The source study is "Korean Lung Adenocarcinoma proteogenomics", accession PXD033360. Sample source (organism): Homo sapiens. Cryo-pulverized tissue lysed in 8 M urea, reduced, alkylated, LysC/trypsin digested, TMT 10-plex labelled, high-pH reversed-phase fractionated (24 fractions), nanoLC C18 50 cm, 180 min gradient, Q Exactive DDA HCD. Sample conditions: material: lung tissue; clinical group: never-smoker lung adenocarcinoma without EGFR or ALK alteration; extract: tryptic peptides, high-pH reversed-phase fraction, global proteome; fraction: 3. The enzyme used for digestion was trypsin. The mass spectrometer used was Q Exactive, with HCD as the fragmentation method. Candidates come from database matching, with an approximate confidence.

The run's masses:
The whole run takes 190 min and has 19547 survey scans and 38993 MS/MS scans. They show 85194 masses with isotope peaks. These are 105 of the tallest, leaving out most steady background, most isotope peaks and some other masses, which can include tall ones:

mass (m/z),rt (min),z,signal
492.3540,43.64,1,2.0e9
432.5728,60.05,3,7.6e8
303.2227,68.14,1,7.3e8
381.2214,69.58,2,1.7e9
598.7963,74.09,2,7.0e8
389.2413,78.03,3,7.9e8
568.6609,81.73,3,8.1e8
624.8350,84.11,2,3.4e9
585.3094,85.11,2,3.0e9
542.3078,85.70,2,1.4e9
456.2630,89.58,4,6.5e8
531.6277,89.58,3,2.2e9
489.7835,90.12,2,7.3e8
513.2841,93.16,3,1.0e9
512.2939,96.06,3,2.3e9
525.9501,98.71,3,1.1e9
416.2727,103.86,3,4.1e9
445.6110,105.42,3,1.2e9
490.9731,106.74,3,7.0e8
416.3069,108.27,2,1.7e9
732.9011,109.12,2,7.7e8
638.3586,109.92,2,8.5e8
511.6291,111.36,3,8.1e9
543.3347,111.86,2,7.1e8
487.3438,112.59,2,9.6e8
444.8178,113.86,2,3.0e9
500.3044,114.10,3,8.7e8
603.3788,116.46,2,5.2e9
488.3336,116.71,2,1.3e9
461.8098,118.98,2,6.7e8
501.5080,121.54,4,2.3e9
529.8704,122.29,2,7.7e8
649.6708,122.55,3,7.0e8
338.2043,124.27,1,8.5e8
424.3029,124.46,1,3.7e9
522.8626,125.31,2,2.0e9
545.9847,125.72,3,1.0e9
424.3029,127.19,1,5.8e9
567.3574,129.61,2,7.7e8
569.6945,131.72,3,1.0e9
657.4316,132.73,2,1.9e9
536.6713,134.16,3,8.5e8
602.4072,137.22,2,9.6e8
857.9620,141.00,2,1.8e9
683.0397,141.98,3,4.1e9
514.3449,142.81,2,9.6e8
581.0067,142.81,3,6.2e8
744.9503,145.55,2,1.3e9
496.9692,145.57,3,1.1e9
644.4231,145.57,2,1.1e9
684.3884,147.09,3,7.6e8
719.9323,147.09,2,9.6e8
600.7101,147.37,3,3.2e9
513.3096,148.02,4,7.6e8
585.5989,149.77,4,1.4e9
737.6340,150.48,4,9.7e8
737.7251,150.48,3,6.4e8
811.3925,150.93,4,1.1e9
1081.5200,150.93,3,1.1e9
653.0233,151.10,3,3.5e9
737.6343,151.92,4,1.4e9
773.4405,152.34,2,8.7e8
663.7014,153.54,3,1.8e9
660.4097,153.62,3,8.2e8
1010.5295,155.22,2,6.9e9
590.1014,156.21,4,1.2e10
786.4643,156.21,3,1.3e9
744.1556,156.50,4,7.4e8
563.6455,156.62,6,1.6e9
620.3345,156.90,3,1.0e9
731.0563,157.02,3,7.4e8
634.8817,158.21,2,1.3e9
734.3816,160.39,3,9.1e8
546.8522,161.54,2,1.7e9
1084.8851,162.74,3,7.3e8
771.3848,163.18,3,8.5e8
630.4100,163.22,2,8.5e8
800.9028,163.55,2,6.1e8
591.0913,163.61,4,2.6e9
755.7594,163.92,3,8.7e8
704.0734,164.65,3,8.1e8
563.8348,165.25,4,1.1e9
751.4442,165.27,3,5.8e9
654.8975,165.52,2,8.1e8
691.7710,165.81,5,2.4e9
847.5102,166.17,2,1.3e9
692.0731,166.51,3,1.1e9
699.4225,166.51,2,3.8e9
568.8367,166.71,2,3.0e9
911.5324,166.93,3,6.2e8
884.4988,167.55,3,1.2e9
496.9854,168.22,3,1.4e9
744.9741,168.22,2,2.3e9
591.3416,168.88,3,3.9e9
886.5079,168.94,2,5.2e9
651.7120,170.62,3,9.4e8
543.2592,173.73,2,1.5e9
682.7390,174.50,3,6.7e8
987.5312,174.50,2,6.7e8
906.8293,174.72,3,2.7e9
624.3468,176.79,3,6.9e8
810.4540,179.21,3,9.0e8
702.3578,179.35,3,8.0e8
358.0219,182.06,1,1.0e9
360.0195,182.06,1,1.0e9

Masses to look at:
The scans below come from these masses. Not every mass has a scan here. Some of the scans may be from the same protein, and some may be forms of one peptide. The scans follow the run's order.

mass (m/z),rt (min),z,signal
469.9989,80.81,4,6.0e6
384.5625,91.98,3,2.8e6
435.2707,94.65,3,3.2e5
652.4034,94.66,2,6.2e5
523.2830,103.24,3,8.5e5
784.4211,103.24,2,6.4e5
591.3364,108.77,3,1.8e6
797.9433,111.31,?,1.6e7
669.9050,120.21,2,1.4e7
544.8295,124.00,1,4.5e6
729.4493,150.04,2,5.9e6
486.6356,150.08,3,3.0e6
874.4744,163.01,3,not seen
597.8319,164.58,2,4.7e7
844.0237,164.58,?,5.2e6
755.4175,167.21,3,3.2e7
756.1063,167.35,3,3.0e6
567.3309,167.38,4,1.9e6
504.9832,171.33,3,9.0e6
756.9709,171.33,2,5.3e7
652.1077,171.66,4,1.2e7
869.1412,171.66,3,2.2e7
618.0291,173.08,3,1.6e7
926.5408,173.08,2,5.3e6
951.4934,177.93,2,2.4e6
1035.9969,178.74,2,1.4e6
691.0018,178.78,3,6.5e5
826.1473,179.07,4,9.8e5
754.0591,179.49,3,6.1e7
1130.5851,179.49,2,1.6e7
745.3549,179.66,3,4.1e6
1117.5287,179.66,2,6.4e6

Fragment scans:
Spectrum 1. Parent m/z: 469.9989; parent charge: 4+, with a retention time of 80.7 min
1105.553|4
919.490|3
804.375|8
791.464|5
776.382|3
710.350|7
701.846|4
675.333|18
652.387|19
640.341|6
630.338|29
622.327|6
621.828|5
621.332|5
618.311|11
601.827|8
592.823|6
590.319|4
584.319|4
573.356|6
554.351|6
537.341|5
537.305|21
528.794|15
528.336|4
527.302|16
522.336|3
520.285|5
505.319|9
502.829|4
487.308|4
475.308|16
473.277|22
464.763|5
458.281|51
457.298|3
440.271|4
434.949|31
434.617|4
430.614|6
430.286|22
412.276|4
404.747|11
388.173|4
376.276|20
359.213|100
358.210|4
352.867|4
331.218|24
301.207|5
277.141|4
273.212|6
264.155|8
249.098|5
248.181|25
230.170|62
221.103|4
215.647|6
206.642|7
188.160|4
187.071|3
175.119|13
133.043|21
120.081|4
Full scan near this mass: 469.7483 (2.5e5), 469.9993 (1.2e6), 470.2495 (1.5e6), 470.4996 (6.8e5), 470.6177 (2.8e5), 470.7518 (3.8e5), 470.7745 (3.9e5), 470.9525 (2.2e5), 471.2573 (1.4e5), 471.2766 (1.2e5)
Top candidate: (+229.16)-EVC(+57.02)GEQHRFEK(+229.16)
Confidence: almost certain
Alternatives: none
From: Formin-like protein 1 (FMNL1, O95466)
Assigned peaks:
m/z 376.276: y1
m/z 505.319: y2
m/z 652.387: y3
m/z 404.747: y4(2+)
m/z 473.277: y5(2+)
m/z 537.305: y6(2+)
m/z 601.827: y7(2+)
m/z 630.338: y8(2+)
m/z 710.350: y9(2+)
m/z 359.213: b1
m/z 458.281: b2
m/z 618.311: b3
m/z 675.333: b4
m/z 804.375: b5
m/z 487.308: y2-H2O
m/z 791.464: y4-NH3
m/z 464.763: y5-NH3(2+)
m/z 528.794: y6-NH3(2+)
m/z 592.823: y7-H2O(2+)
m/z 621.332: y8-H2O(2+)
m/z 621.828: y8-NH3(2+)
m/z 701.846: y9-NH3(2+)
m/z 440.271: b2-H2O
m/z 331.218: a1
m/z 430.286: a2
m/z 590.319: a3
m/z 776.382: a5
m/z 187.071: internal-GE
m/z 120.081: imm F
m/z 133.043: imm C(cam)
m/z 230.170: cleaved tag
m/z 622.327: y8-NH3(2+) isotope

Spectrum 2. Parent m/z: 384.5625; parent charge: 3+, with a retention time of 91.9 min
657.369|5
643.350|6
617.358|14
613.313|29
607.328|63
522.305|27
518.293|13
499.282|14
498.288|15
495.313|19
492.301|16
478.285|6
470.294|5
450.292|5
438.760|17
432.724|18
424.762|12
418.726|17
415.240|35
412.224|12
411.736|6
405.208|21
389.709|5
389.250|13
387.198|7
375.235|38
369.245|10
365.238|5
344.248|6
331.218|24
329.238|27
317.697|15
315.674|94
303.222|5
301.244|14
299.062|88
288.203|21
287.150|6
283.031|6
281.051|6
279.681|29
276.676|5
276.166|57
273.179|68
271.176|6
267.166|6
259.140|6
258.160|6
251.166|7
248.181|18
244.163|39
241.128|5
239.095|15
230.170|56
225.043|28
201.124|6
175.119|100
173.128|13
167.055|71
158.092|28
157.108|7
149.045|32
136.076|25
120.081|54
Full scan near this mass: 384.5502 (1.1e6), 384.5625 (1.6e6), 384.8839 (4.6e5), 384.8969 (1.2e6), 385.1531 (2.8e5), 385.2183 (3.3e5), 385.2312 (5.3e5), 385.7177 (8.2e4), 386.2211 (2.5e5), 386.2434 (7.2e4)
Top candidate: (+229.16)-TFRIETR
Confidence: highly likely
Alternatives: (+229.16)-TFRLETR [less likely]
The I/L forms fit the peaks equally well.
From: Eukaryotic translation initiation factor 3 subunit G (EIF3G, O75821) (or a close relative)
Assigned peaks for the leading candidate:
m/z 175.119: y1
m/z 276.166: y2
m/z 405.208: y3
m/z 518.293: y4
m/z 331.218: b1
m/z 478.285: b2
m/z 317.697: b3(2+)
m/z 438.760: b5(2+)
m/z 157.108: y1-H2O
m/z 158.092: y1-NH3
m/z 259.140: y2-NH3
m/z 387.198: y3-H2O
m/z 657.369: y5-NH3
m/z 617.358: b3-NH3
m/z 303.222: a1
m/z 450.292: a2
m/z 120.081: imm F
m/z 230.170: cleaved tag

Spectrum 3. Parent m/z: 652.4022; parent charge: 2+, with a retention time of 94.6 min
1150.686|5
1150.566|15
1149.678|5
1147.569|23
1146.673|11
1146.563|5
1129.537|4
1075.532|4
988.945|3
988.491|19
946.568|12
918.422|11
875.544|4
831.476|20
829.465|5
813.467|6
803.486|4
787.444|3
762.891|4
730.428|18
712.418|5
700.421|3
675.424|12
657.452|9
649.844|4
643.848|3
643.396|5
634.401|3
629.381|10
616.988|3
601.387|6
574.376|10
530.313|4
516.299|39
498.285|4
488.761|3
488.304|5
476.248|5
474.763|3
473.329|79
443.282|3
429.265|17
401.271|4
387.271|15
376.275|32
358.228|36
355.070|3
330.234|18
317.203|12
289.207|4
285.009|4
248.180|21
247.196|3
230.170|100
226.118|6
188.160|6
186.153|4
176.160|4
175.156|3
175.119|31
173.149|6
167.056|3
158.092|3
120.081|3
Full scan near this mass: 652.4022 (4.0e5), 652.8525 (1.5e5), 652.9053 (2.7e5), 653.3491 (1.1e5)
Top candidate: (+229.16)-QASITTPK(+229.16)
Confidence: almost certain
Alternatives: none
From: Ubiquitin carboxyl-terminal hydrolase 16 (USP16, Q9Y5T5)
Assigned peaks:
m/z 376.275: y1
m/z 473.329: y2
m/z 574.376: y3
m/z 675.424: y4
m/z 875.544: y6
m/z 946.568: y7
m/z 358.228: b1
m/z 429.265: b2
m/z 516.299: b3
m/z 629.381: b4
m/z 730.428: b5
m/z 831.476: b6
m/z 498.285: b3-H2O
m/z 712.418: b5-H2O
m/z 813.467: b6-H2O
m/z 330.234: a1
m/z 401.271: a2
m/z 488.304: a3
m/z 601.387: a4
m/z 803.486: a6
m/z 643.396: prec-H2O(2+)
m/z 230.170: cleaved tag

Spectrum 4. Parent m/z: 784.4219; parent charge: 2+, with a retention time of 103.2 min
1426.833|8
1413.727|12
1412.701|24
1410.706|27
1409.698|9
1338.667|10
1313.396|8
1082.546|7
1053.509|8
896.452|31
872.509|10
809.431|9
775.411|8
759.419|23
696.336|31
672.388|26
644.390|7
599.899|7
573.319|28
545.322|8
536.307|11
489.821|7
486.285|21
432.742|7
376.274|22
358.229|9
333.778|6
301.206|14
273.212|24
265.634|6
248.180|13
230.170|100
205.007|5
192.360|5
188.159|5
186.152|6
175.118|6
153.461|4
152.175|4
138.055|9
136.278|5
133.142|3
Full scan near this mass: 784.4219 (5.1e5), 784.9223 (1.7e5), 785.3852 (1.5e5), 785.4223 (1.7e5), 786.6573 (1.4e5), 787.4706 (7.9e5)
Top candidate: (+229.16)-AGQSVSLC(+57.02)C(+57.02)K(+229.16)
Confidence: almost certain
Alternatives: none
From: Cartilage intermediate layer protein 1 (CILP, O75339)
Assigned peaks:
m/z 376.274: y1
m/z 536.307: y2
m/z 696.336: y3
m/z 896.452: y5
m/z 1082.546: y7
m/z 301.206: b1
m/z 358.229: b2
m/z 486.285: b3
m/z 573.319: b4
m/z 672.388: b5
m/z 759.419: b6
m/z 872.509: b7
m/z 273.212: a1
m/z 545.322: a4
m/z 644.390: a5
m/z 775.411: prec-H2O(2+)
m/z 230.170: cleaved tag

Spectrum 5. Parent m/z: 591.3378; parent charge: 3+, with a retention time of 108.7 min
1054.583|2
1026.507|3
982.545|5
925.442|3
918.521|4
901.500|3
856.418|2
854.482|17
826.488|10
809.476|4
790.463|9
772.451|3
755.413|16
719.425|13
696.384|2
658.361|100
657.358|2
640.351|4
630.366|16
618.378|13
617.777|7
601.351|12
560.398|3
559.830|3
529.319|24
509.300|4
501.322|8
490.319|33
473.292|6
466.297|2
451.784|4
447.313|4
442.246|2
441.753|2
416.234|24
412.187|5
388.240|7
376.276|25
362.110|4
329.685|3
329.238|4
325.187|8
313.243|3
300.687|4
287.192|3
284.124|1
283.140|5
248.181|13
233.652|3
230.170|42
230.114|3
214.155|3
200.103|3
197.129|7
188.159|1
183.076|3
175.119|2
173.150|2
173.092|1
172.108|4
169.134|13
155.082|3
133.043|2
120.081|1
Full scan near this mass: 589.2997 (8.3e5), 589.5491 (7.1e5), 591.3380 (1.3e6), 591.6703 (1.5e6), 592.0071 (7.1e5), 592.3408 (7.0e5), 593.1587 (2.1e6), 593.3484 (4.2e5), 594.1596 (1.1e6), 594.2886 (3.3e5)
Top candidate: (+229.16)-GELEPVQATQNK(+229.16)
Confidence: almost certain
Alternatives: none
From: Eukaryotic translation initiation factor 3 subunit G (EIF3G, O75821)
Assigned peaks:
m/z 376.276: y1
m/z 490.319: y2
m/z 618.378: y3
m/z 719.425: y4
m/z 790.463: y5
m/z 918.521: y6
m/z 509.300: y7(2+)
m/z 287.192: b1
m/z 416.234: b2
m/z 529.319: b3
m/z 658.361: b4
m/z 755.413: b5
m/z 854.482: b6
m/z 982.545: b7
m/z 473.292: y2-NH3
m/z 601.351: y3-NH3
m/z 772.451: y5-H2O
m/z 901.500: y6-NH3
m/z 640.351: b4-H2O
m/z 388.240: a2
m/z 501.322: a3
m/z 630.366: a4
m/z 826.488: a6
m/z 155.082: internal-AT-H2O
m/z 169.134: internal-PV-CO
m/z 172.108: internal-QA-CO
m/z 173.092: internal-AT
m/z 197.129: internal-PV
m/z 200.103: internal-QA
m/z 230.114: internal-TQ
m/z 325.187: internal-PVQ
m/z 230.170: cleaved tag

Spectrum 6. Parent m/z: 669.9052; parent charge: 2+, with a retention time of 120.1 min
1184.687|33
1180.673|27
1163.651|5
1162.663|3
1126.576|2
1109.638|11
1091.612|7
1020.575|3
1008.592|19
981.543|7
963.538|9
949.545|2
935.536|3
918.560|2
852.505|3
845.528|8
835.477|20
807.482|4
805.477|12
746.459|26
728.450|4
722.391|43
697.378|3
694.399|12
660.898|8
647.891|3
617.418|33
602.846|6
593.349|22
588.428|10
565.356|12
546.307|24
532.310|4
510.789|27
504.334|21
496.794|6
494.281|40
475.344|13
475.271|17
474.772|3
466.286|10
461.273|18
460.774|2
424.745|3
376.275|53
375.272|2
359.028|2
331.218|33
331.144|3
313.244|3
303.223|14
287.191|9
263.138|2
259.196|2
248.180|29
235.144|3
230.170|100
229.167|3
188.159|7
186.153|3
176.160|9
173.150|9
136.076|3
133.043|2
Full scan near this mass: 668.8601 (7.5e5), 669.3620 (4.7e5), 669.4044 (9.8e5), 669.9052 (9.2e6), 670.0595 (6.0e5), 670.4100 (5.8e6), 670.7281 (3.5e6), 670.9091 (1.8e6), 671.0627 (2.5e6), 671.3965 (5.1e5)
Top candidate: (+229.16)-TYVELQK(+229.16)
Confidence: almost certain
Alternatives: none
From: Heterogeneous nuclear ribonucleoprotein U (HNRNPU, Q00839)
Assigned peaks:
m/z 376.275: y1
m/z 504.334: y2
m/z 617.418: y3
m/z 746.459: y4
m/z 845.528: y5
m/z 1008.592: y6
m/z 331.218: b1
m/z 494.281: b2
m/z 593.349: b3
m/z 722.391: b4
m/z 835.477: b5
m/z 963.538: b6
m/z 728.450: y4-H2O
m/z 303.223: a1
m/z 466.286: a2
m/z 565.356: a3
m/z 694.399: a4
m/z 807.482: a5
m/z 935.536: a6
m/z 660.898: prec-H2O(2+)
m/z 235.144: internal-YV-CO
m/z 263.138: internal-YV
m/z 136.076: imm Y
m/z 230.170: cleaved tag

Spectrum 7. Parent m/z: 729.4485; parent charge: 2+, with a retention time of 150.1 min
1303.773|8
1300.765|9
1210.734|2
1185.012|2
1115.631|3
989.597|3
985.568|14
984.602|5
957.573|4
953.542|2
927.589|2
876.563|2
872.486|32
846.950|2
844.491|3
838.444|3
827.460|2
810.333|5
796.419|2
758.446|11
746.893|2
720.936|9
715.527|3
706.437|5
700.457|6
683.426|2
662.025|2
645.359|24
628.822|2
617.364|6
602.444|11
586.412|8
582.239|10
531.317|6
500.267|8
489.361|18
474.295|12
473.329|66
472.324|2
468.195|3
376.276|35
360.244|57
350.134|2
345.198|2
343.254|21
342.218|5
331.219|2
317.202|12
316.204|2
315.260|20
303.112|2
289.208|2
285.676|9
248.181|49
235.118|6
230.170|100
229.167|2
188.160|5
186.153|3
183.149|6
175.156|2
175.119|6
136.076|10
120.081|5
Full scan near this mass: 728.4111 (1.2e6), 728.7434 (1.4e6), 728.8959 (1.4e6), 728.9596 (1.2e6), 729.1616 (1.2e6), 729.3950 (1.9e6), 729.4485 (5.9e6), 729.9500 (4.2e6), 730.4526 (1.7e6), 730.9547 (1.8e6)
Top candidate: (+229.16)-IMGNLNLPK(+229.16)
Confidence: almost certain
Alternatives: none
From: Persulfide dioxygenase ETHE1, mitochondrial (ETHE1, O95571)
Assigned peaks:
m/z 376.276: y1
m/z 473.329: y2
m/z 586.412: y3
m/z 700.457: y4
m/z 927.589: y6
m/z 984.602: y7
m/z 343.254: b1
m/z 474.295: b2
m/z 531.317: b3
m/z 645.359: b4
m/z 758.446: b5
m/z 872.486: b6
m/z 985.568: b7
m/z 683.426: y4-NH3
m/z 342.218: y4-NH3(2+)
m/z 315.260: a1
m/z 617.364: a4
m/z 844.491: a6
m/z 957.573: a7
m/z 720.936: prec-NH3(2+)
m/z 303.112: internal-MGN
m/z 230.170: cleaved tag

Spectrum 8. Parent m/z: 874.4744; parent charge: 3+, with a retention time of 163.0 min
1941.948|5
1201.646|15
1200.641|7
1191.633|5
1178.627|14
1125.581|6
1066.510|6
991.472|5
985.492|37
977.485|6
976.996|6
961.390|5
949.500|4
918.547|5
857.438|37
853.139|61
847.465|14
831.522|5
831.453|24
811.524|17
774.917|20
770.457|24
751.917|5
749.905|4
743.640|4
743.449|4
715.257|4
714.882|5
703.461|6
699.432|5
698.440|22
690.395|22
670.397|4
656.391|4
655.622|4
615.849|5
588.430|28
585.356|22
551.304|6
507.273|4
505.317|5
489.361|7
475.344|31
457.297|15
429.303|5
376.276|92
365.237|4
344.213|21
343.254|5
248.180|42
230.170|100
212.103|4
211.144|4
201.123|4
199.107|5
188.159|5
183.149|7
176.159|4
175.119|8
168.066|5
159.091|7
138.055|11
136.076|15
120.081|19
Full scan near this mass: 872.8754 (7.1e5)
Top candidate: (+229.16)-NLQLLM(+15.99)DRVDEMSQDIVK(+229.16)
Confidence: highly likely
Alternatives: none
From: Eukaryotic translation initiation factor 3 subunit H (EIF3H, O15372)
Assigned peaks:
m/z 376.276: y1
m/z 475.344: y2
m/z 588.430: y3
m/z 703.461: y4
m/z 918.547: y6
m/z 1178.627: y8
m/z 774.917: y11(2+)
m/z 344.213: b1
m/z 457.297: b2
m/z 585.356: b3
m/z 698.440: b4
m/z 811.524: b5
m/z 429.303: a2
m/z 853.139: prec-CH4SO(3+)
m/z 230.170: cleaved tag

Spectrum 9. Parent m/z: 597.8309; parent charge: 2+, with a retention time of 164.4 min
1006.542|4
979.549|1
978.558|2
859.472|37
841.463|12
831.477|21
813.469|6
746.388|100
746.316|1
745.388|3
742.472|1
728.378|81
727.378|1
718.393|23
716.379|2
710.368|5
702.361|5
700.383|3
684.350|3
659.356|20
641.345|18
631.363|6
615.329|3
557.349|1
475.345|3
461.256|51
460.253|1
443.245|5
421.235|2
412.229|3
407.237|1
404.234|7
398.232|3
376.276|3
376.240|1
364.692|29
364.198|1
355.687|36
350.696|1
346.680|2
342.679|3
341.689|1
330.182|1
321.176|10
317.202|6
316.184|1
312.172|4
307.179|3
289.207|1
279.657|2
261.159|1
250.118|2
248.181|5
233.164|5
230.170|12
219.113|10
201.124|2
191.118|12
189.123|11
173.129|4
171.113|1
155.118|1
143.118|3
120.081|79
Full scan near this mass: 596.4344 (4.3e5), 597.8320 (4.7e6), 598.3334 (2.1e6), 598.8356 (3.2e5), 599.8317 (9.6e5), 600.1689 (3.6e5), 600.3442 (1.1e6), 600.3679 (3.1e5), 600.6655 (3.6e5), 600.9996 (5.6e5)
Top candidate: (+229.16)-SSGPTSLFAV
Confidence: almost certain
Alternatives: none
From: Heterogeneous nuclear ribonucleoprotein U (HNRNPU, Q00839)
Assigned peaks:
m/z 189.123: y2
m/z 317.202: b1
m/z 404.234: b2
m/z 461.256: b3
m/z 659.356: b5
m/z 746.388: b6
m/z 859.472: b7
m/z 1006.542: b8
m/z 171.113: y2-H2O
m/z 443.245: b3-H2O
m/z 641.345: b5-H2O
m/z 728.378: b6-H2O
m/z 841.463: b7-H2O
m/z 289.207: a1
m/z 376.240: a2
m/z 631.363: a5
m/z 718.393: a6
m/z 831.477: a7
m/z 173.129: internal-SL-CO
m/z 191.118: internal-FA-CO
m/z 201.124: internal-SL
m/z 219.113: internal-FA
m/z 233.164: internal-LF-CO
m/z 261.159: internal-LF
m/z 120.081: imm F
m/z 230.170: cleaved tag

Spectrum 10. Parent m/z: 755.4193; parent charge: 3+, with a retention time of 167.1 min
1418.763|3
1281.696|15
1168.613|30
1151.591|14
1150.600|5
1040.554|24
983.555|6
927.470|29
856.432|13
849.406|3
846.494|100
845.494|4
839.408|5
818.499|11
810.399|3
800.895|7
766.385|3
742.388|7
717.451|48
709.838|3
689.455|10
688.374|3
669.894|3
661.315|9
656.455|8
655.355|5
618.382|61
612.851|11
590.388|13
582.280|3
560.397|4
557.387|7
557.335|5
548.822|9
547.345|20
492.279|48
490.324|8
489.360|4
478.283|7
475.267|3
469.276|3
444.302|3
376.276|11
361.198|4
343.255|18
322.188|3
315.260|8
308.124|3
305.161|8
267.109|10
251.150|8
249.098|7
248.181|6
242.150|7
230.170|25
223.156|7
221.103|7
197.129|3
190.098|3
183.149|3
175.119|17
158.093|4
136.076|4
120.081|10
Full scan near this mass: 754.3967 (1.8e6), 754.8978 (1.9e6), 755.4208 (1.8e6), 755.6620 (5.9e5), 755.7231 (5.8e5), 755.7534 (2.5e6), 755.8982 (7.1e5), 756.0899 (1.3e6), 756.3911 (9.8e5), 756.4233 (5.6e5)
Top candidate: (+229.16)-LFGAVEHLQLANSYGLFR
Confidence: almost certain
Alternatives: none
From: Lipase maturation factor 2 (LMF2, Q9BU23)
Assigned peaks:
m/z 175.119: y1
m/z 322.188: y2
m/z 655.355: y5
m/z 742.388: y6
m/z 856.432: y7
m/z 927.470: y8
m/z 1040.554: y9
m/z 1168.613: y10
m/z 1281.696: y11
m/z 1418.763: y12
m/z 343.255: b1
m/z 490.324: b2
m/z 547.345: b3
m/z 618.382: b4
m/z 717.451: b5
m/z 846.494: b6
m/z 983.555: b7
m/z 492.279: b7(2+)
m/z 548.822: b8(2+)
m/z 612.851: b9(2+)
m/z 158.093: y1-NH3
m/z 305.161: y2-NH3
m/z 475.267: y4-NH3
m/z 839.408: y7-NH3
m/z 1150.600: y10-H2O
m/z 1151.591: y10-NH3
m/z 315.260: a1
m/z 590.388: a4
m/z 689.455: a5
m/z 818.499: a6
m/z 223.156: internal-HL-CO
m/z 242.150: internal-LQ
m/z 249.098: internal-EH-H2O
m/z 251.150: internal-HL
m/z 267.109: internal-EH
m/z 308.124: internal-SYG
m/z 120.081: imm F
m/z 136.076: imm Y
m/z 230.170: cleaved tag

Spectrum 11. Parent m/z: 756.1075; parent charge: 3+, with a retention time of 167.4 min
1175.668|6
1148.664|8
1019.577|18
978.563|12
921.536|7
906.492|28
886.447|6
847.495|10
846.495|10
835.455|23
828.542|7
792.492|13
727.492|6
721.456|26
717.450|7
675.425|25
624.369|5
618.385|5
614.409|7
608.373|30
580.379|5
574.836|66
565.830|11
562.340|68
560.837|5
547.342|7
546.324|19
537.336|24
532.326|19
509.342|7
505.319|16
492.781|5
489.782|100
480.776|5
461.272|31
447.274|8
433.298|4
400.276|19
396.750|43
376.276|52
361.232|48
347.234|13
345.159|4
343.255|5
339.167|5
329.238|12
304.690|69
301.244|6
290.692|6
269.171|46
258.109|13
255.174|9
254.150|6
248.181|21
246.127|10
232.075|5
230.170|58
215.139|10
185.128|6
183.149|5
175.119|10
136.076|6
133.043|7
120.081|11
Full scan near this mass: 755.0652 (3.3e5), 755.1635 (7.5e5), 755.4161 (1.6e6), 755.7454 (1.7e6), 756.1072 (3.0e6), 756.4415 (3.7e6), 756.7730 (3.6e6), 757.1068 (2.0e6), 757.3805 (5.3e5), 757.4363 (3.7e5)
Top candidate: (+229.16)-VAHALAEGLGVIAC(+57.02)IGEK(+229.16)
Confidence: almost certain
Alternatives: none
From: Triosephosphate isomerase (TPI1, P60174)
Assigned peaks:
m/z 376.276: y1
m/z 505.319: y2
m/z 562.340: y3
m/z 675.425: y4
m/z 835.455: y5
m/z 906.492: y6
m/z 1019.577: y7
m/z 1175.668: y9
m/z 329.238: b1
m/z 400.276: b2
m/z 537.336: b3
m/z 269.171: b3(2+)
m/z 608.373: b4
m/z 304.690: b4(2+)
m/z 721.456: b5
m/z 361.232: b5(2+)
m/z 792.492: b6
m/z 396.750: b6(2+)
m/z 921.536: b7
m/z 461.272: b7(2+)
m/z 978.563: b8
m/z 489.782: b8(2+)
m/z 546.324: b9(2+)
m/z 1148.664: b10
m/z 574.836: b10(2+)
m/z 624.369: b11(2+)
m/z 480.776: b8-H2O(2+)
m/z 565.830: b10-H2O(2+)
m/z 301.244: a1
m/z 509.342: a3
m/z 580.379: a4
m/z 185.128: internal-AL
m/z 232.075: internal-AC(+57.02)
m/z 258.109: internal-AEG
m/z 345.159: internal-IAC(+57.02)
m/z 133.043: imm C(cam)
m/z 230.170: cleaved tag
Looks chimeric with: (+229.16)-LFGAVEHLQLANSYGLFR (3+), giving y1 175.119, b3 547.342, b4 618.385, b5 717.450, b6 846.495

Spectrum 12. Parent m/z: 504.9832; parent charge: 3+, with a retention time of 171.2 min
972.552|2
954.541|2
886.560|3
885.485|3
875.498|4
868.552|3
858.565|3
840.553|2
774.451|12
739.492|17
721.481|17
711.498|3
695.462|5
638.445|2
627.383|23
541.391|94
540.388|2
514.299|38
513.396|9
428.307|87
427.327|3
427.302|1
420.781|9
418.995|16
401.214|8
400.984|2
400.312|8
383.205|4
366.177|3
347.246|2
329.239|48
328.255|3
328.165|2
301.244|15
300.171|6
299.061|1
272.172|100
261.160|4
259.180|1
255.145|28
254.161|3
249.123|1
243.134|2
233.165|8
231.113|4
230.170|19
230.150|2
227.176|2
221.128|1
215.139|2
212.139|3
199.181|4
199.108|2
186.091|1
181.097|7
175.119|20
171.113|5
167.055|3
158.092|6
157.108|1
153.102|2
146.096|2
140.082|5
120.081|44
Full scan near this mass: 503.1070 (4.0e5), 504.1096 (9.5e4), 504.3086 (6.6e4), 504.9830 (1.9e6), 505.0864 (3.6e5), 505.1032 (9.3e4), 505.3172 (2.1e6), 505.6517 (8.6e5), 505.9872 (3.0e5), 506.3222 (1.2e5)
Top candidate: (+229.16)-VVLPTFILEPR
Confidence: almost certain
Alternatives: none
From: Oxysterol-binding protein-related protein 8 (OSBPL8, Q9BZF1)
Assigned peaks:
m/z 175.119: y1
m/z 272.172: y2
m/z 401.214: y3
m/z 514.299: y4
m/z 627.383: y5
m/z 774.451: y6
m/z 875.498: y7
m/z 972.552: y8
m/z 329.239: b1
m/z 428.307: b2
m/z 541.391: b3
m/z 638.445: b4
m/z 739.492: b5
m/z 886.560: b6
m/z 157.108: y1-H2O
m/z 158.092: y1-NH3
m/z 254.161: y2-H2O
m/z 255.145: y2-NH3
m/z 383.205: y3-H2O
m/z 954.541: y8-H2O
m/z 721.481: b5-H2O
m/z 868.552: b6-H2O
m/z 301.244: a1
m/z 400.312: a2
m/z 513.396: a3
m/z 711.498: a5
m/z 858.565: a6
m/z 171.113: internal-PT-CO
m/z 181.097: internal-PT-H2O
m/z 199.108: internal-PT
m/z 199.181: internal-IL-CO
m/z 215.139: internal-LE-CO
m/z 221.128: internal-TF-CO
m/z 227.176: internal-IL
m/z 231.113: internal-TF-H2O
m/z 233.165: internal-FI-CO
m/z 243.134: internal-LE
m/z 249.123: internal-TF
m/z 261.160: internal-FI
m/z 120.081: imm F
m/z 230.170: cleaved tag

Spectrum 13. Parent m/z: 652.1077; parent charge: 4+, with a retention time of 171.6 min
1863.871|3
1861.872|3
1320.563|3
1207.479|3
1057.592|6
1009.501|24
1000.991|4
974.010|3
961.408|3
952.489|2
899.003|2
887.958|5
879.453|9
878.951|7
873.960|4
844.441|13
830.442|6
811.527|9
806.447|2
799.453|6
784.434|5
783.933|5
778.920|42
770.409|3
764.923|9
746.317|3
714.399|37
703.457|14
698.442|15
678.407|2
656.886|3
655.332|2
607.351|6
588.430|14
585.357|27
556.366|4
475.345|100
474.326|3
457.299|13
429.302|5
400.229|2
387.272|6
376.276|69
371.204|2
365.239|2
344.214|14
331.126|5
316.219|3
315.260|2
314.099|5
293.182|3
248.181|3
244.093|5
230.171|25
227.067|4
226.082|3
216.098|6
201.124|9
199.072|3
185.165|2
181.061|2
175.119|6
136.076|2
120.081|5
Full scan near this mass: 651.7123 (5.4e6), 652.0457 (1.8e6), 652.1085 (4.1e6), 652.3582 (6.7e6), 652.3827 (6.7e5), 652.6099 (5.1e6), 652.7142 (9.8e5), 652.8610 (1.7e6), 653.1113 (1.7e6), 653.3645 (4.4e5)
Relative to scan 8, the neutral mass is about 16.00 Da lighter. Recurring here: that scan's b2, b3, b4, b5, y1, y2, y3 and y4.
Top candidate: (+229.16)-NLQLLMDRVDEMSQDIVK(+229.16)
Confidence: almost certain
Alternatives: none
From: Eukaryotic translation initiation factor 3 subunit H (EIF3H, O15372)
Assigned peaks:
m/z 376.276: y1
m/z 475.345: y2
m/z 588.430: y3
m/z 703.457: y4
m/z 344.214: b1
m/z 457.299: b2
m/z 585.357: b3
m/z 698.442: b4
m/z 811.527: b5
m/z 1057.592: b7
m/z 607.351: b8(2+)
m/z 656.886: b9(2+)
m/z 714.399: b10(2+)
m/z 778.920: b11(2+)
m/z 844.441: b12(2+)
m/z 887.958: b13(2+)
m/z 1009.501: b15(2+)
m/z 770.409: b11-NH3(2+)
m/z 878.951: b13-H2O(2+)
m/z 1000.991: b15-NH3(2+)
m/z 316.219: a1
m/z 429.302: a2
m/z 216.098: internal-SQ
m/z 244.093: internal-QD
m/z 331.126: internal-SQD
m/z 371.204: internal-DRV
m/z 230.171: cleaved tag
m/z 879.453: b13-H2O(2+) isotope

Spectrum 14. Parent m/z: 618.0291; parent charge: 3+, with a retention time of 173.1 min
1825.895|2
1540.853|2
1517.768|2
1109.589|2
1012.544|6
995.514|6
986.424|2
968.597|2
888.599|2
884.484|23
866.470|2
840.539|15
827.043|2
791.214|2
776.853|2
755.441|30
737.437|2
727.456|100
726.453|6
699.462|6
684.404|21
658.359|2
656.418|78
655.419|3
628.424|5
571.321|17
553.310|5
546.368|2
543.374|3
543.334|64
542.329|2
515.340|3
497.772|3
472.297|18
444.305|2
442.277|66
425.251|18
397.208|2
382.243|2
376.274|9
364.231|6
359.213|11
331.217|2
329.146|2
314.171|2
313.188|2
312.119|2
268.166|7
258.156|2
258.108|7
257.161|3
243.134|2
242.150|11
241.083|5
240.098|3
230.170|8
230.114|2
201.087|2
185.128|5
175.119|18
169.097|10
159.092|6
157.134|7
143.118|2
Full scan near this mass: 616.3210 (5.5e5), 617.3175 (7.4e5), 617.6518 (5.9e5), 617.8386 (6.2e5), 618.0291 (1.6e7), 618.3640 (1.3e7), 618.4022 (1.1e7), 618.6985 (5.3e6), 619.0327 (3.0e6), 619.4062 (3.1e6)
Top candidate: (+229.16)-ELALALQEALEPAVR
Confidence: almost certain
Alternatives: none
From: Exosome complex component MTR3 (EXOSC6, Q5RKV6)
Assigned peaks:
m/z 175.119: y1
m/z 442.277: y4
m/z 571.321: y5
m/z 684.404: y6
m/z 755.441: y7
m/z 884.484: y8
m/z 1012.544: y9
m/z 359.213: b1
m/z 472.297: b2
m/z 543.334: b3
m/z 656.418: b4
m/z 727.456: b5
m/z 840.539: b6
m/z 968.597: b7
m/z 257.161: y2-NH3
m/z 425.251: y4-NH3
m/z 553.310: y5-H2O
m/z 737.437: y7-H2O
m/z 866.470: y8-H2O
m/z 995.514: y9-NH3
m/z 497.772: y9-H2O(2+)
m/z 331.217: a1
m/z 444.305: a2
m/z 515.340: a3
m/z 628.424: a4
m/z 699.462: a5
m/z 157.134: internal-LA-CO
m/z 169.097: internal-PA
m/z 185.128: internal-LA
m/z 201.087: internal-EA
m/z 230.114: internal-QE-CO
m/z 240.098: internal-QE-H2O
m/z 242.150: internal-LQ
m/z 243.134: internal-LE
m/z 258.108: internal-QE
m/z 268.166: internal-PAV
m/z 313.188: internal-ALQ
m/z 314.171: internal-EAL
m/z 329.146: internal-QEA
m/z 397.208: internal-EPAV
m/z 230.170: cleaved tag

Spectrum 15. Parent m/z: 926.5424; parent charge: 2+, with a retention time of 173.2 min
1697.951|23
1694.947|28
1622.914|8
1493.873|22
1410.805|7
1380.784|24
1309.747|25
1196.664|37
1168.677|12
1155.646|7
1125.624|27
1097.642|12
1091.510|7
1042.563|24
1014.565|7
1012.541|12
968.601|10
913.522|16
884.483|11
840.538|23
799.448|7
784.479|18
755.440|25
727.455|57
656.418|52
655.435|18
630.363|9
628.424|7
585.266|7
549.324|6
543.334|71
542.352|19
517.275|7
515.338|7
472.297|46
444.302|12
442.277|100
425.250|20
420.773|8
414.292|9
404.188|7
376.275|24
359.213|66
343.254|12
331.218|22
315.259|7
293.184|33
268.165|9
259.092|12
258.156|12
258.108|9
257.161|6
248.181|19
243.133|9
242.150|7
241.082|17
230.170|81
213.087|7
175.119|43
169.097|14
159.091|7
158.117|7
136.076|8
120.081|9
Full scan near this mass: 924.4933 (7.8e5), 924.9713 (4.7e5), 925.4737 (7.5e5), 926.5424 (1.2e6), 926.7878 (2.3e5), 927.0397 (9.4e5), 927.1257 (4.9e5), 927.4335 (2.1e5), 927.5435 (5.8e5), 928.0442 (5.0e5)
The same neutral mass as scan 14, in a different charge state and at about the same time. Shared peaks include that scan's b5, b6, b7, y1, y4, y7, y8 and y9.
Top candidate: (+229.16)-ELALALQEALEPAVR
Confidence: almost certain
Alternatives: none
From: Exosome complex component MTR3 (EXOSC6, Q5RKV6)
Assigned peaks:
m/z 175.119: y1
m/z 442.277: y4
m/z 755.440: y7
m/z 884.483: y8
m/z 1012.541: y9
m/z 1125.624: y10
m/z 1196.664: y11
m/z 1309.747: y12
m/z 1380.784: y13
m/z 1493.873: y14
m/z 359.213: b1
m/z 472.297: b2
m/z 543.334: b3
m/z 656.418: b4
m/z 727.455: b5
m/z 840.538: b6
m/z 968.601: b7
m/z 1097.642: b8
m/z 1168.677: b9
m/z 1410.805: b11
m/z 257.161: y2-NH3
m/z 425.250: y4-NH3
m/z 331.218: a1
m/z 444.302: a2
m/z 515.338: a3
m/z 628.424: a4
m/z 169.097: internal-PA
m/z 242.150: internal-LQ
m/z 243.133: internal-LE
m/z 258.108: internal-QE
m/z 268.165: internal-PAV
m/z 230.170: cleaved tag

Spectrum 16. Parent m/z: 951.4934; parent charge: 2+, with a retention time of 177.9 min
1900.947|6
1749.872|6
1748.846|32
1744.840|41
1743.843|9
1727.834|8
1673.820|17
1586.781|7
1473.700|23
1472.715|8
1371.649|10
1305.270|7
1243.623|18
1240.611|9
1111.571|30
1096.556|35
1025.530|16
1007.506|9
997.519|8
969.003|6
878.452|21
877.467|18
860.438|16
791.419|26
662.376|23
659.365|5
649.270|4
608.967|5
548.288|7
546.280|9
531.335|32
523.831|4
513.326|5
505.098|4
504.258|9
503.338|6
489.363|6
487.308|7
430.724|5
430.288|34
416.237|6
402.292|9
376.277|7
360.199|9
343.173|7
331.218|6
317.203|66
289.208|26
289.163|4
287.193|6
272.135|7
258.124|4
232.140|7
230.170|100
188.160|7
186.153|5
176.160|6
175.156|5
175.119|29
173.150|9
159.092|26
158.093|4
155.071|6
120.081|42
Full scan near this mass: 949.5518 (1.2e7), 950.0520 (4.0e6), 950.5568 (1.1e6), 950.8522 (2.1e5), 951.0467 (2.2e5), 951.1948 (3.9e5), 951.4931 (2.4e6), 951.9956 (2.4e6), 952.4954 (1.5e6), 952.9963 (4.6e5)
Top candidate: (+229.16)-SLTMESFAFLWAGGR
Confidence: almost certain
Alternatives: none
From: Heterogeneous nuclear ribonucleoprotein U (HNRNPU, Q00839)
Assigned peaks:
m/z 175.119: y1
m/z 232.140: y2
m/z 289.163: y3
m/z 360.199: y4
m/z 546.280: y5
m/z 659.365: y6
m/z 877.467: y8
m/z 1111.571: y10
m/z 1240.611: y11
m/z 1371.649: y12
m/z 1472.715: y13
m/z 317.203: b1
m/z 430.288: b2
m/z 531.335: b3
m/z 662.376: b4
m/z 791.419: b5
m/z 878.452: b6
m/z 1096.556: b8
m/z 1243.623: b9
m/z 158.093: y1-NH3
m/z 272.135: y3-NH3
m/z 343.173: y4-NH3
m/z 430.724: y8-NH3(2+)
m/z 504.258: y9-NH3(2+)
m/z 513.326: b3-H2O
m/z 860.438: b6-H2O
m/z 1007.506: b7-H2O
m/z 289.208: a1
m/z 402.292: a2
m/z 503.338: a3
m/z 258.124: internal-WA
m/z 120.081: imm F
m/z 159.092: imm W
m/z 230.170: cleaved tag

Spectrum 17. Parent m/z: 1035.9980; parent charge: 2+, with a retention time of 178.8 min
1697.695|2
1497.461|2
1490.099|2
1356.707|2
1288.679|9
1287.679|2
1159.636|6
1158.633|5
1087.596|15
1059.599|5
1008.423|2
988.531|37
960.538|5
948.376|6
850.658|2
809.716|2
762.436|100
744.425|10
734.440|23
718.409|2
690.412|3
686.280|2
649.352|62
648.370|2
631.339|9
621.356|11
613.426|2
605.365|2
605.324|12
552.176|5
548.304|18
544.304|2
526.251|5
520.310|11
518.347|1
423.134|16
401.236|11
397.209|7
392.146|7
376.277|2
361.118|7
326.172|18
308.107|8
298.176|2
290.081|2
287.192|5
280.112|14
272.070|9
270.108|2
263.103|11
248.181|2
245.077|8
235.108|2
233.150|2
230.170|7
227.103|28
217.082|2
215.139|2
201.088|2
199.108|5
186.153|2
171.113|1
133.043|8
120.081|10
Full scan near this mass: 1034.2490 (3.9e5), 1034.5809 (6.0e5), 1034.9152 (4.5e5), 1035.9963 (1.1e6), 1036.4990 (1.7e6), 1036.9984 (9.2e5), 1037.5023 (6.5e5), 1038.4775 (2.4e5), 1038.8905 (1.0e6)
Top candidate: (+229.16)-GNFTLPEVAEC(+57.02)FDEIT
Confidence: almost certain
Alternatives: none
From: Heterogeneous nuclear ribonucleoprotein U (HNRNPU, Q00839)
Assigned peaks:
m/z 233.150: y2
m/z 287.192: b1
m/z 401.236: b2
m/z 548.304: b3
m/z 649.352: b4
m/z 762.436: b5
m/z 988.531: b7
m/z 1087.596: b8
m/z 1158.633: b9
m/z 1287.679: b10
m/z 215.139: y2-H2O
m/z 631.339: b4-H2O
m/z 744.425: b5-H2O
m/z 520.310: a3
m/z 621.356: a4
m/z 734.440: a5
m/z 960.538: a7
m/z 1059.599: a8
m/z 171.113: internal-VA
m/z 199.108: internal-PE-CO
m/z 201.088: internal-AE
m/z 217.082: internal-DE-CO
m/z 227.103: internal-PE
m/z 235.108: internal-FD-CO
m/z 245.077: internal-DE
m/z 263.103: internal-FD
m/z 272.070: internal-EC(+57.02)-H2O
m/z 280.112: internal-C(+57.02)F-CO
m/z 290.081: internal-EC(+57.02)
m/z 308.107: internal-C(+57.02)F
m/z 326.172: internal-PEV
m/z 361.118: internal-AEC(+57.02)
m/z 392.146: internal-FDE
m/z 397.209: internal-PEVA
m/z 423.134: internal-C(+57.02)FD
m/z 526.251: internal-PEVAE
m/z 552.176: internal-EC(+57.02)FD
m/z 686.280: internal-PEVAEC(+57.02)
m/z 120.081: imm F
m/z 133.043: imm C(cam)
m/z 230.170: cleaved tag
m/z 1159.636: b9 isotope

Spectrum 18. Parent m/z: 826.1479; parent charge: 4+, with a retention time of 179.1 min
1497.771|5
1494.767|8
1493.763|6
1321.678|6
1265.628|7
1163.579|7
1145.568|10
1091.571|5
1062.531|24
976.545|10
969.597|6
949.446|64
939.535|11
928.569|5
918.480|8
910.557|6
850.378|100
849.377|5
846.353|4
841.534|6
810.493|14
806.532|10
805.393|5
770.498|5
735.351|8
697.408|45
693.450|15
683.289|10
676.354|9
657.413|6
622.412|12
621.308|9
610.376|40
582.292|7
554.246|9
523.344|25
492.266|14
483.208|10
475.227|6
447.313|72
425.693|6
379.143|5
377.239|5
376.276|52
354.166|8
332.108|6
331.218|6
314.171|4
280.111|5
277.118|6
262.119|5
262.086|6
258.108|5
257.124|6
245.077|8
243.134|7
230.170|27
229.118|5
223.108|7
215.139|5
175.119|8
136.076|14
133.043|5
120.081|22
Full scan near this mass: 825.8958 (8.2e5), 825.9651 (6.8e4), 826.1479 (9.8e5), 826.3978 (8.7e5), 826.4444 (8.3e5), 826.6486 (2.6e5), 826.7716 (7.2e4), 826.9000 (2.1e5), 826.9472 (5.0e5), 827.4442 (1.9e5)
Top candidate: (+229.16)-FDENDVITC(+57.02)FANFESDEVELSYAK(+229.16) isolated at M+1
Confidence: almost certain
Alternatives: none
From: Heterogeneous nuclear ribonucleoprotein U (HNRNPU, Q00839)
Assigned peaks:
m/z 376.276: y1
m/z 447.313: y2
m/z 610.376: y3
m/z 697.408: y4
m/z 810.493: y5
m/z 939.535: y6
m/z 377.239: b1
m/z 492.266: b2
m/z 621.308: b3
m/z 735.351: b4
m/z 850.378: b5
m/z 949.446: b6
m/z 1062.531: b7
m/z 1163.579: b8
m/z 676.354: y10-H2O(2+)
m/z 1145.568: b8-H2O
m/z 215.139: internal-IT
m/z 229.118: internal-EV
m/z 243.134: internal-EL
m/z 245.077: internal-DE
m/z 262.086: internal-TC(+57.02)
m/z 262.119: internal-NF
m/z 277.118: internal-FE
m/z 332.108: internal-ESD
m/z 379.143: internal-C(+57.02)FA
m/z 120.081: imm F
m/z 133.043: imm C(cam)
m/z 136.076: imm Y
m/z 230.170: cleaved tag

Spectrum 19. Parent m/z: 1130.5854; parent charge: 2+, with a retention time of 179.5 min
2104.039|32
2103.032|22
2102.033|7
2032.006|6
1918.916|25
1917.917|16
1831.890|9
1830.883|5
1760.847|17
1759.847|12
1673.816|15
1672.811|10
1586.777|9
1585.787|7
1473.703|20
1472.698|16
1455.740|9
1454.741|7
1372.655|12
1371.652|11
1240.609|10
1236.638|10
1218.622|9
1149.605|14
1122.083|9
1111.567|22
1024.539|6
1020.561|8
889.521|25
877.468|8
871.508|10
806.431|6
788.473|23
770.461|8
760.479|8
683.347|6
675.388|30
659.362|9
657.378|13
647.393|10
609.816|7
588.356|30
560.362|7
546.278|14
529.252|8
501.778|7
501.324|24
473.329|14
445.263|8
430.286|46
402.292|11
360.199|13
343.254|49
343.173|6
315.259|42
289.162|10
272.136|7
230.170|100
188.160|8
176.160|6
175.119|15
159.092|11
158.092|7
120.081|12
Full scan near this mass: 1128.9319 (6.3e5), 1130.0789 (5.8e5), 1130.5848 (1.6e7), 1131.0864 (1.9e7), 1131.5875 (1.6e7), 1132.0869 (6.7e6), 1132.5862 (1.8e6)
Compared with scan 16, the neutral mass is about 358.18 Da heavier. Shared peaks include scan 16's y4, y5, y6, y8, y10, y11, y12 and y13. Shifted by that mass: that scan's b1 to 675.388 (b5 here), b2 to 788.473 (b6 here), b3 to 889.521 (b7 here), b4 to 1020.561 (b8 here), b5 to 1149.605 (b9 here).
Top candidate: (+229.16)-LSASSLTMESFAFLWAGGR
Confidence: almost certain
Alternatives: none
From: Heterogeneous nuclear ribonucleoprotein U (HNRNPU, Q00839)
Assigned peaks:
m/z 175.119: y1
m/z 289.162: y3
m/z 360.199: y4
m/z 546.278: y5
m/z 659.362: y6
m/z 806.431: y7
m/z 877.468: y8
m/z 1024.539: y9
m/z 1111.567: y10
m/z 1240.609: y11
m/z 1371.652: y12
m/z 1472.698: y13
m/z 1585.787: y14
m/z 1672.811: y15
m/z 1759.847: y16
m/z 1830.883: y17
m/z 1917.917: y18
m/z 343.254: b1
m/z 430.286: b2
m/z 501.324: b3
m/z 588.356: b4
m/z 675.388: b5
m/z 788.473: b6
m/z 889.521: b7
m/z 1020.561: b8
m/z 1149.605: b9
m/z 1236.638: b10
m/z 1454.741: b12
m/z 158.092: y1-NH3
m/z 272.136: y3-NH3
m/z 343.173: y4-NH3
m/z 529.252: y5-NH3
m/z 657.378: b5-H2O
m/z 770.461: b6-H2O
m/z 871.508: b7-H2O
m/z 1218.622: b10-H2O
m/z 315.259: a1
m/z 402.292: a2
m/z 473.329: a3
m/z 560.362: a4
m/z 647.393: a5
m/z 760.479: a6
m/z 120.081: imm F
m/z 159.092: imm W
m/z 230.170: cleaved tag
m/z 1372.655: y12 isotope
m/z 1455.740: b12 isotope
m/z 1473.703: y13 isotope
m/z 1586.777: y14 isotope
m/z 1673.816: y15 isotope
m/z 1760.847: y16 isotope
m/z 1831.890: y17 isotope
m/z 1918.916: y18 isotope

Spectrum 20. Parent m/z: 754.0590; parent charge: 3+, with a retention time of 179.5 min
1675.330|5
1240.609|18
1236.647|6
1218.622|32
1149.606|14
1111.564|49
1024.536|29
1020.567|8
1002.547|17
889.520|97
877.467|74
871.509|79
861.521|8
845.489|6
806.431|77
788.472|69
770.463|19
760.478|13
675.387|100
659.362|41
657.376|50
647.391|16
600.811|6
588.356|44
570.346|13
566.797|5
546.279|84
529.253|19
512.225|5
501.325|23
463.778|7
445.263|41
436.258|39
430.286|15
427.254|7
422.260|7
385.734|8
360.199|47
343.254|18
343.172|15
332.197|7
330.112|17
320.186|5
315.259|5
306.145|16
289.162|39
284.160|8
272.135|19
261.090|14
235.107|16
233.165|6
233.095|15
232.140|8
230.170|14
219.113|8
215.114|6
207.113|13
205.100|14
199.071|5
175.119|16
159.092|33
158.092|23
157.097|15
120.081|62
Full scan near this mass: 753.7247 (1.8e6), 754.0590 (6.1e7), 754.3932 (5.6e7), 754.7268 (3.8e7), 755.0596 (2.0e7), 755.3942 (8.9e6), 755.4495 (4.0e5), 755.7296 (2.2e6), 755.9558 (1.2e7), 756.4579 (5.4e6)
The same neutral mass as scan 19, at another charge and at about the same time. Recurring here: that scan's y4, y5, y6, y7, y8, y9, y10 and y11.
Top candidate: (+229.16)-LSASSLTMESFAFLWAGGR
Confidence: almost certain
Alternatives: none
From: Heterogeneous nuclear ribonucleoprotein U (HNRNPU, Q00839)
Assigned peaks:
m/z 175.119: y1
m/z 232.140: y2
m/z 289.162: y3
m/z 360.199: y4
m/z 546.279: y5
m/z 659.362: y6
m/z 806.431: y7
m/z 877.467: y8
m/z 1024.536: y9
m/z 1111.564: y10
m/z 1240.609: y11
m/z 343.254: b1
m/z 430.286: b2
m/z 501.325: b3
m/z 588.356: b4
m/z 675.387: b5
m/z 788.472: b6
m/z 889.520: b7
m/z 1020.567: b8
m/z 1149.606: b9
m/z 158.092: y1-NH3
m/z 215.114: y2-NH3
m/z 272.135: y3-NH3
m/z 343.172: y4-NH3
m/z 529.253: y5-NH3
m/z 570.346: b4-H2O
m/z 657.376: b5-H2O
m/z 770.463: b6-H2O
m/z 871.509: b7-H2O
m/z 1002.547: b8-H2O
m/z 1218.622: b10-H2O
m/z 315.259: a1
m/z 647.391: a5
m/z 760.478: a6
m/z 861.521: a7
m/z 205.100: internal-TM-CO
m/z 207.113: internal-SF-CO
m/z 219.113: internal-FA
m/z 233.095: internal-TM
m/z 235.107: internal-SF
m/z 261.090: internal-ME
m/z 306.145: internal-SFA
m/z 332.197: internal-AFL
m/z 120.081: imm F
m/z 159.092: imm W
m/z 230.170: cleaved tag

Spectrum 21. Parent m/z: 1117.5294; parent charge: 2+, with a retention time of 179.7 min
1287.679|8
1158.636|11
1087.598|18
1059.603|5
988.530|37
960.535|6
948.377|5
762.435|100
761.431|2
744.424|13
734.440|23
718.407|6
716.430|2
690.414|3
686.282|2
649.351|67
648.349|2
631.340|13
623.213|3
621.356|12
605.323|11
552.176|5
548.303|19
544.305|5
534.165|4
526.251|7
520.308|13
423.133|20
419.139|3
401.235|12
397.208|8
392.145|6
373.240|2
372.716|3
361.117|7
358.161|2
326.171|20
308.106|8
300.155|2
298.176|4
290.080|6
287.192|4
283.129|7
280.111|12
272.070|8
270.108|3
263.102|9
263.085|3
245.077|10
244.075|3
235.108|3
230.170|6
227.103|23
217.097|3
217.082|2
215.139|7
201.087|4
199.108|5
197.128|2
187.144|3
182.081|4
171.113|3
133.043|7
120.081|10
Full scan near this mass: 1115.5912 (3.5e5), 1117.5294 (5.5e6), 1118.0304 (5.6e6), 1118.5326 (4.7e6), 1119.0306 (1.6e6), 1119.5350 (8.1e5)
Relative to scan 17, this peptide measures about 163.06 Da heavier. Recurring here: that scan's b2, b3, b4, b5, b7, b8, b9 and b10.
Top candidate: (+229.16)-GNFTLPEVAEC(+57.02)FDEITY
Confidence: almost certain
Alternatives: none
From: Heterogeneous nuclear ribonucleoprotein U (HNRNPU, Q00839)
Assigned peaks:
m/z 182.081: y1
m/z 283.129: y2
m/z 287.192: b1
m/z 401.235: b2
m/z 548.303: b3
m/z 649.351: b4
m/z 762.435: b5
m/z 988.530: b7
m/z 1087.598: b8
m/z 1158.636: b9
m/z 1287.679: b10
m/z 631.340: b4-H2O
m/z 744.424: b5-H2O
m/z 373.240: a2
m/z 520.308: a3
m/z 621.356: a4
m/z 734.440: a5
m/z 960.535: a7
m/z 1059.603: a8
m/z 171.113: internal-VA
m/z 187.144: internal-TL-CO
m/z 197.128: internal-TL-H2O
m/z 199.108: internal-PE-CO
m/z 201.087: internal-AE
m/z 215.139: internal-TL
m/z 217.082: internal-DE-CO
m/z 227.103: internal-PE
m/z 235.108: internal-FD-CO
m/z 245.077: internal-DE
m/z 263.102: internal-FD
m/z 272.070: internal-EC(+57.02)-H2O
m/z 280.111: internal-C(+57.02)F-CO
m/z 290.080: internal-EC(+57.02)
m/z 300.155: internal-EVA
m/z 308.106: internal-C(+57.02)F
m/z 326.171: internal-PEV
m/z 358.161: internal-DEI
m/z 361.117: internal-AEC(+57.02)
m/z 392.145: internal-FDE
m/z 397.208: internal-PEVA
m/z 423.133: internal-C(+57.02)FD
m/z 526.251: internal-PEVAE
m/z 552.176: internal-EC(+57.02)FD
m/z 686.282: internal-PEVAEC(+57.02)
m/z 120.081: imm F
m/z 133.043: imm C(cam)
m/z 230.170: cleaved tag

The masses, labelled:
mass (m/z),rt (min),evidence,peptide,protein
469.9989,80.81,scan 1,(+229.16)-EVC(+57.02)GEQHRFEK(+229.16),FMNL1
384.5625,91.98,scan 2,(+229.16)-TFRIETR,EIF3G (or a close relative)
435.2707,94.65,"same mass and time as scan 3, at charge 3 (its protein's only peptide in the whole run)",(+229.16)-QASITTPK(+229.16),USP16 (rests on one peptide)
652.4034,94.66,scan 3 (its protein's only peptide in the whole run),(+229.16)-QASITTPK(+229.16),USP16 (rests on one peptide)
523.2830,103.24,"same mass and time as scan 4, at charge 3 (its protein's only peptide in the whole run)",(+229.16)-AGQSVSLC(+57.02)C(+57.02)K(+229.16),CILP (rests on one peptide)
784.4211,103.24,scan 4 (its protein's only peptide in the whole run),(+229.16)-AGQSVSLC(+57.02)C(+57.02)K(+229.16),CILP (rests on one peptide)
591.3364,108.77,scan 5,(+229.16)-GELEPVQATQNK(+229.16),EIF3G
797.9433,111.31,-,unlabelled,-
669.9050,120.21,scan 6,(+229.16)-TYVELQK(+229.16),HNRNPU
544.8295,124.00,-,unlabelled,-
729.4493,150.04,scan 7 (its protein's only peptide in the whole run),(+229.16)-IMGNLNLPK(+229.16),ETHE1 (rests on one peptide)
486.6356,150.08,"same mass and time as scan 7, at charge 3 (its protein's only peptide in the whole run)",(+229.16)-IMGNLNLPK(+229.16),ETHE1 (rests on one peptide)
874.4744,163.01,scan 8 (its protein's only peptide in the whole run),(+229.16)-NLQLLM(+15.99)DRVDEMSQDIVK(+229.16),EIF3H (rests on one peptide)
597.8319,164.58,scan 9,(+229.16)-SSGPTSLFAV,HNRNPU
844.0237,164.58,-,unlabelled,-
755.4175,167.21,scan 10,(+229.16)-LFGAVEHLQLANSYGLFR,LMF2
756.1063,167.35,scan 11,(+229.16)-VAHALAEGLGVIAC(+57.02)IGEK(+229.16),TPI1
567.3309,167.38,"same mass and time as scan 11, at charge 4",(+229.16)-VAHALAEGLGVIAC(+57.02)IGEK(+229.16),TPI1
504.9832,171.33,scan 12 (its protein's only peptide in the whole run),(+229.16)-VVLPTFILEPR,OSBPL8 (rests on one peptide)
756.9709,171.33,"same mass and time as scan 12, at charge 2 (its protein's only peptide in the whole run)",(+229.16)-VVLPTFILEPR,OSBPL8 (rests on one peptide)
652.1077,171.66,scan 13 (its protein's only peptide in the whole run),(+229.16)-NLQLLMDRVDEMSQDIVK(+229.16),EIF3H (rests on one peptide)
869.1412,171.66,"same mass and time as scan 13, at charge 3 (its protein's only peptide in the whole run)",(+229.16)-NLQLLMDRVDEMSQDIVK(+229.16),EIF3H (rests on one peptide)
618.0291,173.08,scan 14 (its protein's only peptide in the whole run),(+229.16)-ELALALQEALEPAVR,EXOSC6 (rests on one peptide)
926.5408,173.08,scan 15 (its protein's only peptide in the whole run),(+229.16)-ELALALQEALEPAVR,EXOSC6 (rests on one peptide)
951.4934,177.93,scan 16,(+229.16)-SLTMESFAFLWAGGR,HNRNPU
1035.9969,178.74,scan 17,(+229.16)-GNFTLPEVAEC(+57.02)FDEIT,HNRNPU
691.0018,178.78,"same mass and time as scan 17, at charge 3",(+229.16)-GNFTLPEVAEC(+57.02)FDEIT,HNRNPU
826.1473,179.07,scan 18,(+229.16)-FDENDVITC(+57.02)FANFESDEVELSYAK(+229.16) isolated at M+1,HNRNPU
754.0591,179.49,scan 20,(+229.16)-LSASSLTMESFAFLWAGGR,HNRNPU
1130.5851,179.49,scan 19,(+229.16)-LSASSLTMESFAFLWAGGR,HNRNPU
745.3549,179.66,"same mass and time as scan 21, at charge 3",(+229.16)-GNFTLPEVAEC(+57.02)FDEITY,HNRNPU
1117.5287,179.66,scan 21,(+229.16)-GNFTLPEVAEC(+57.02)FDEITY,HNRNPU

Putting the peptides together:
- Scans 2 and 5: 2 peptides of Eukaryotic translation initiation factor 3 subunit G (EIF3G, O75821). These scans cover residues 84-90 and 198-209 of its 320 residues. 1 of the peptides could also come from a close relative.
- Scans 6, 9, 16, 17, 18, 19, 20 and 21: 7 peptides of Heterogeneous nuclear ribonucleoprotein U (HNRNPU, Q00839). These scans cover residues 187-196, 306-324, 400-423 and 638-659 of its 825 residues.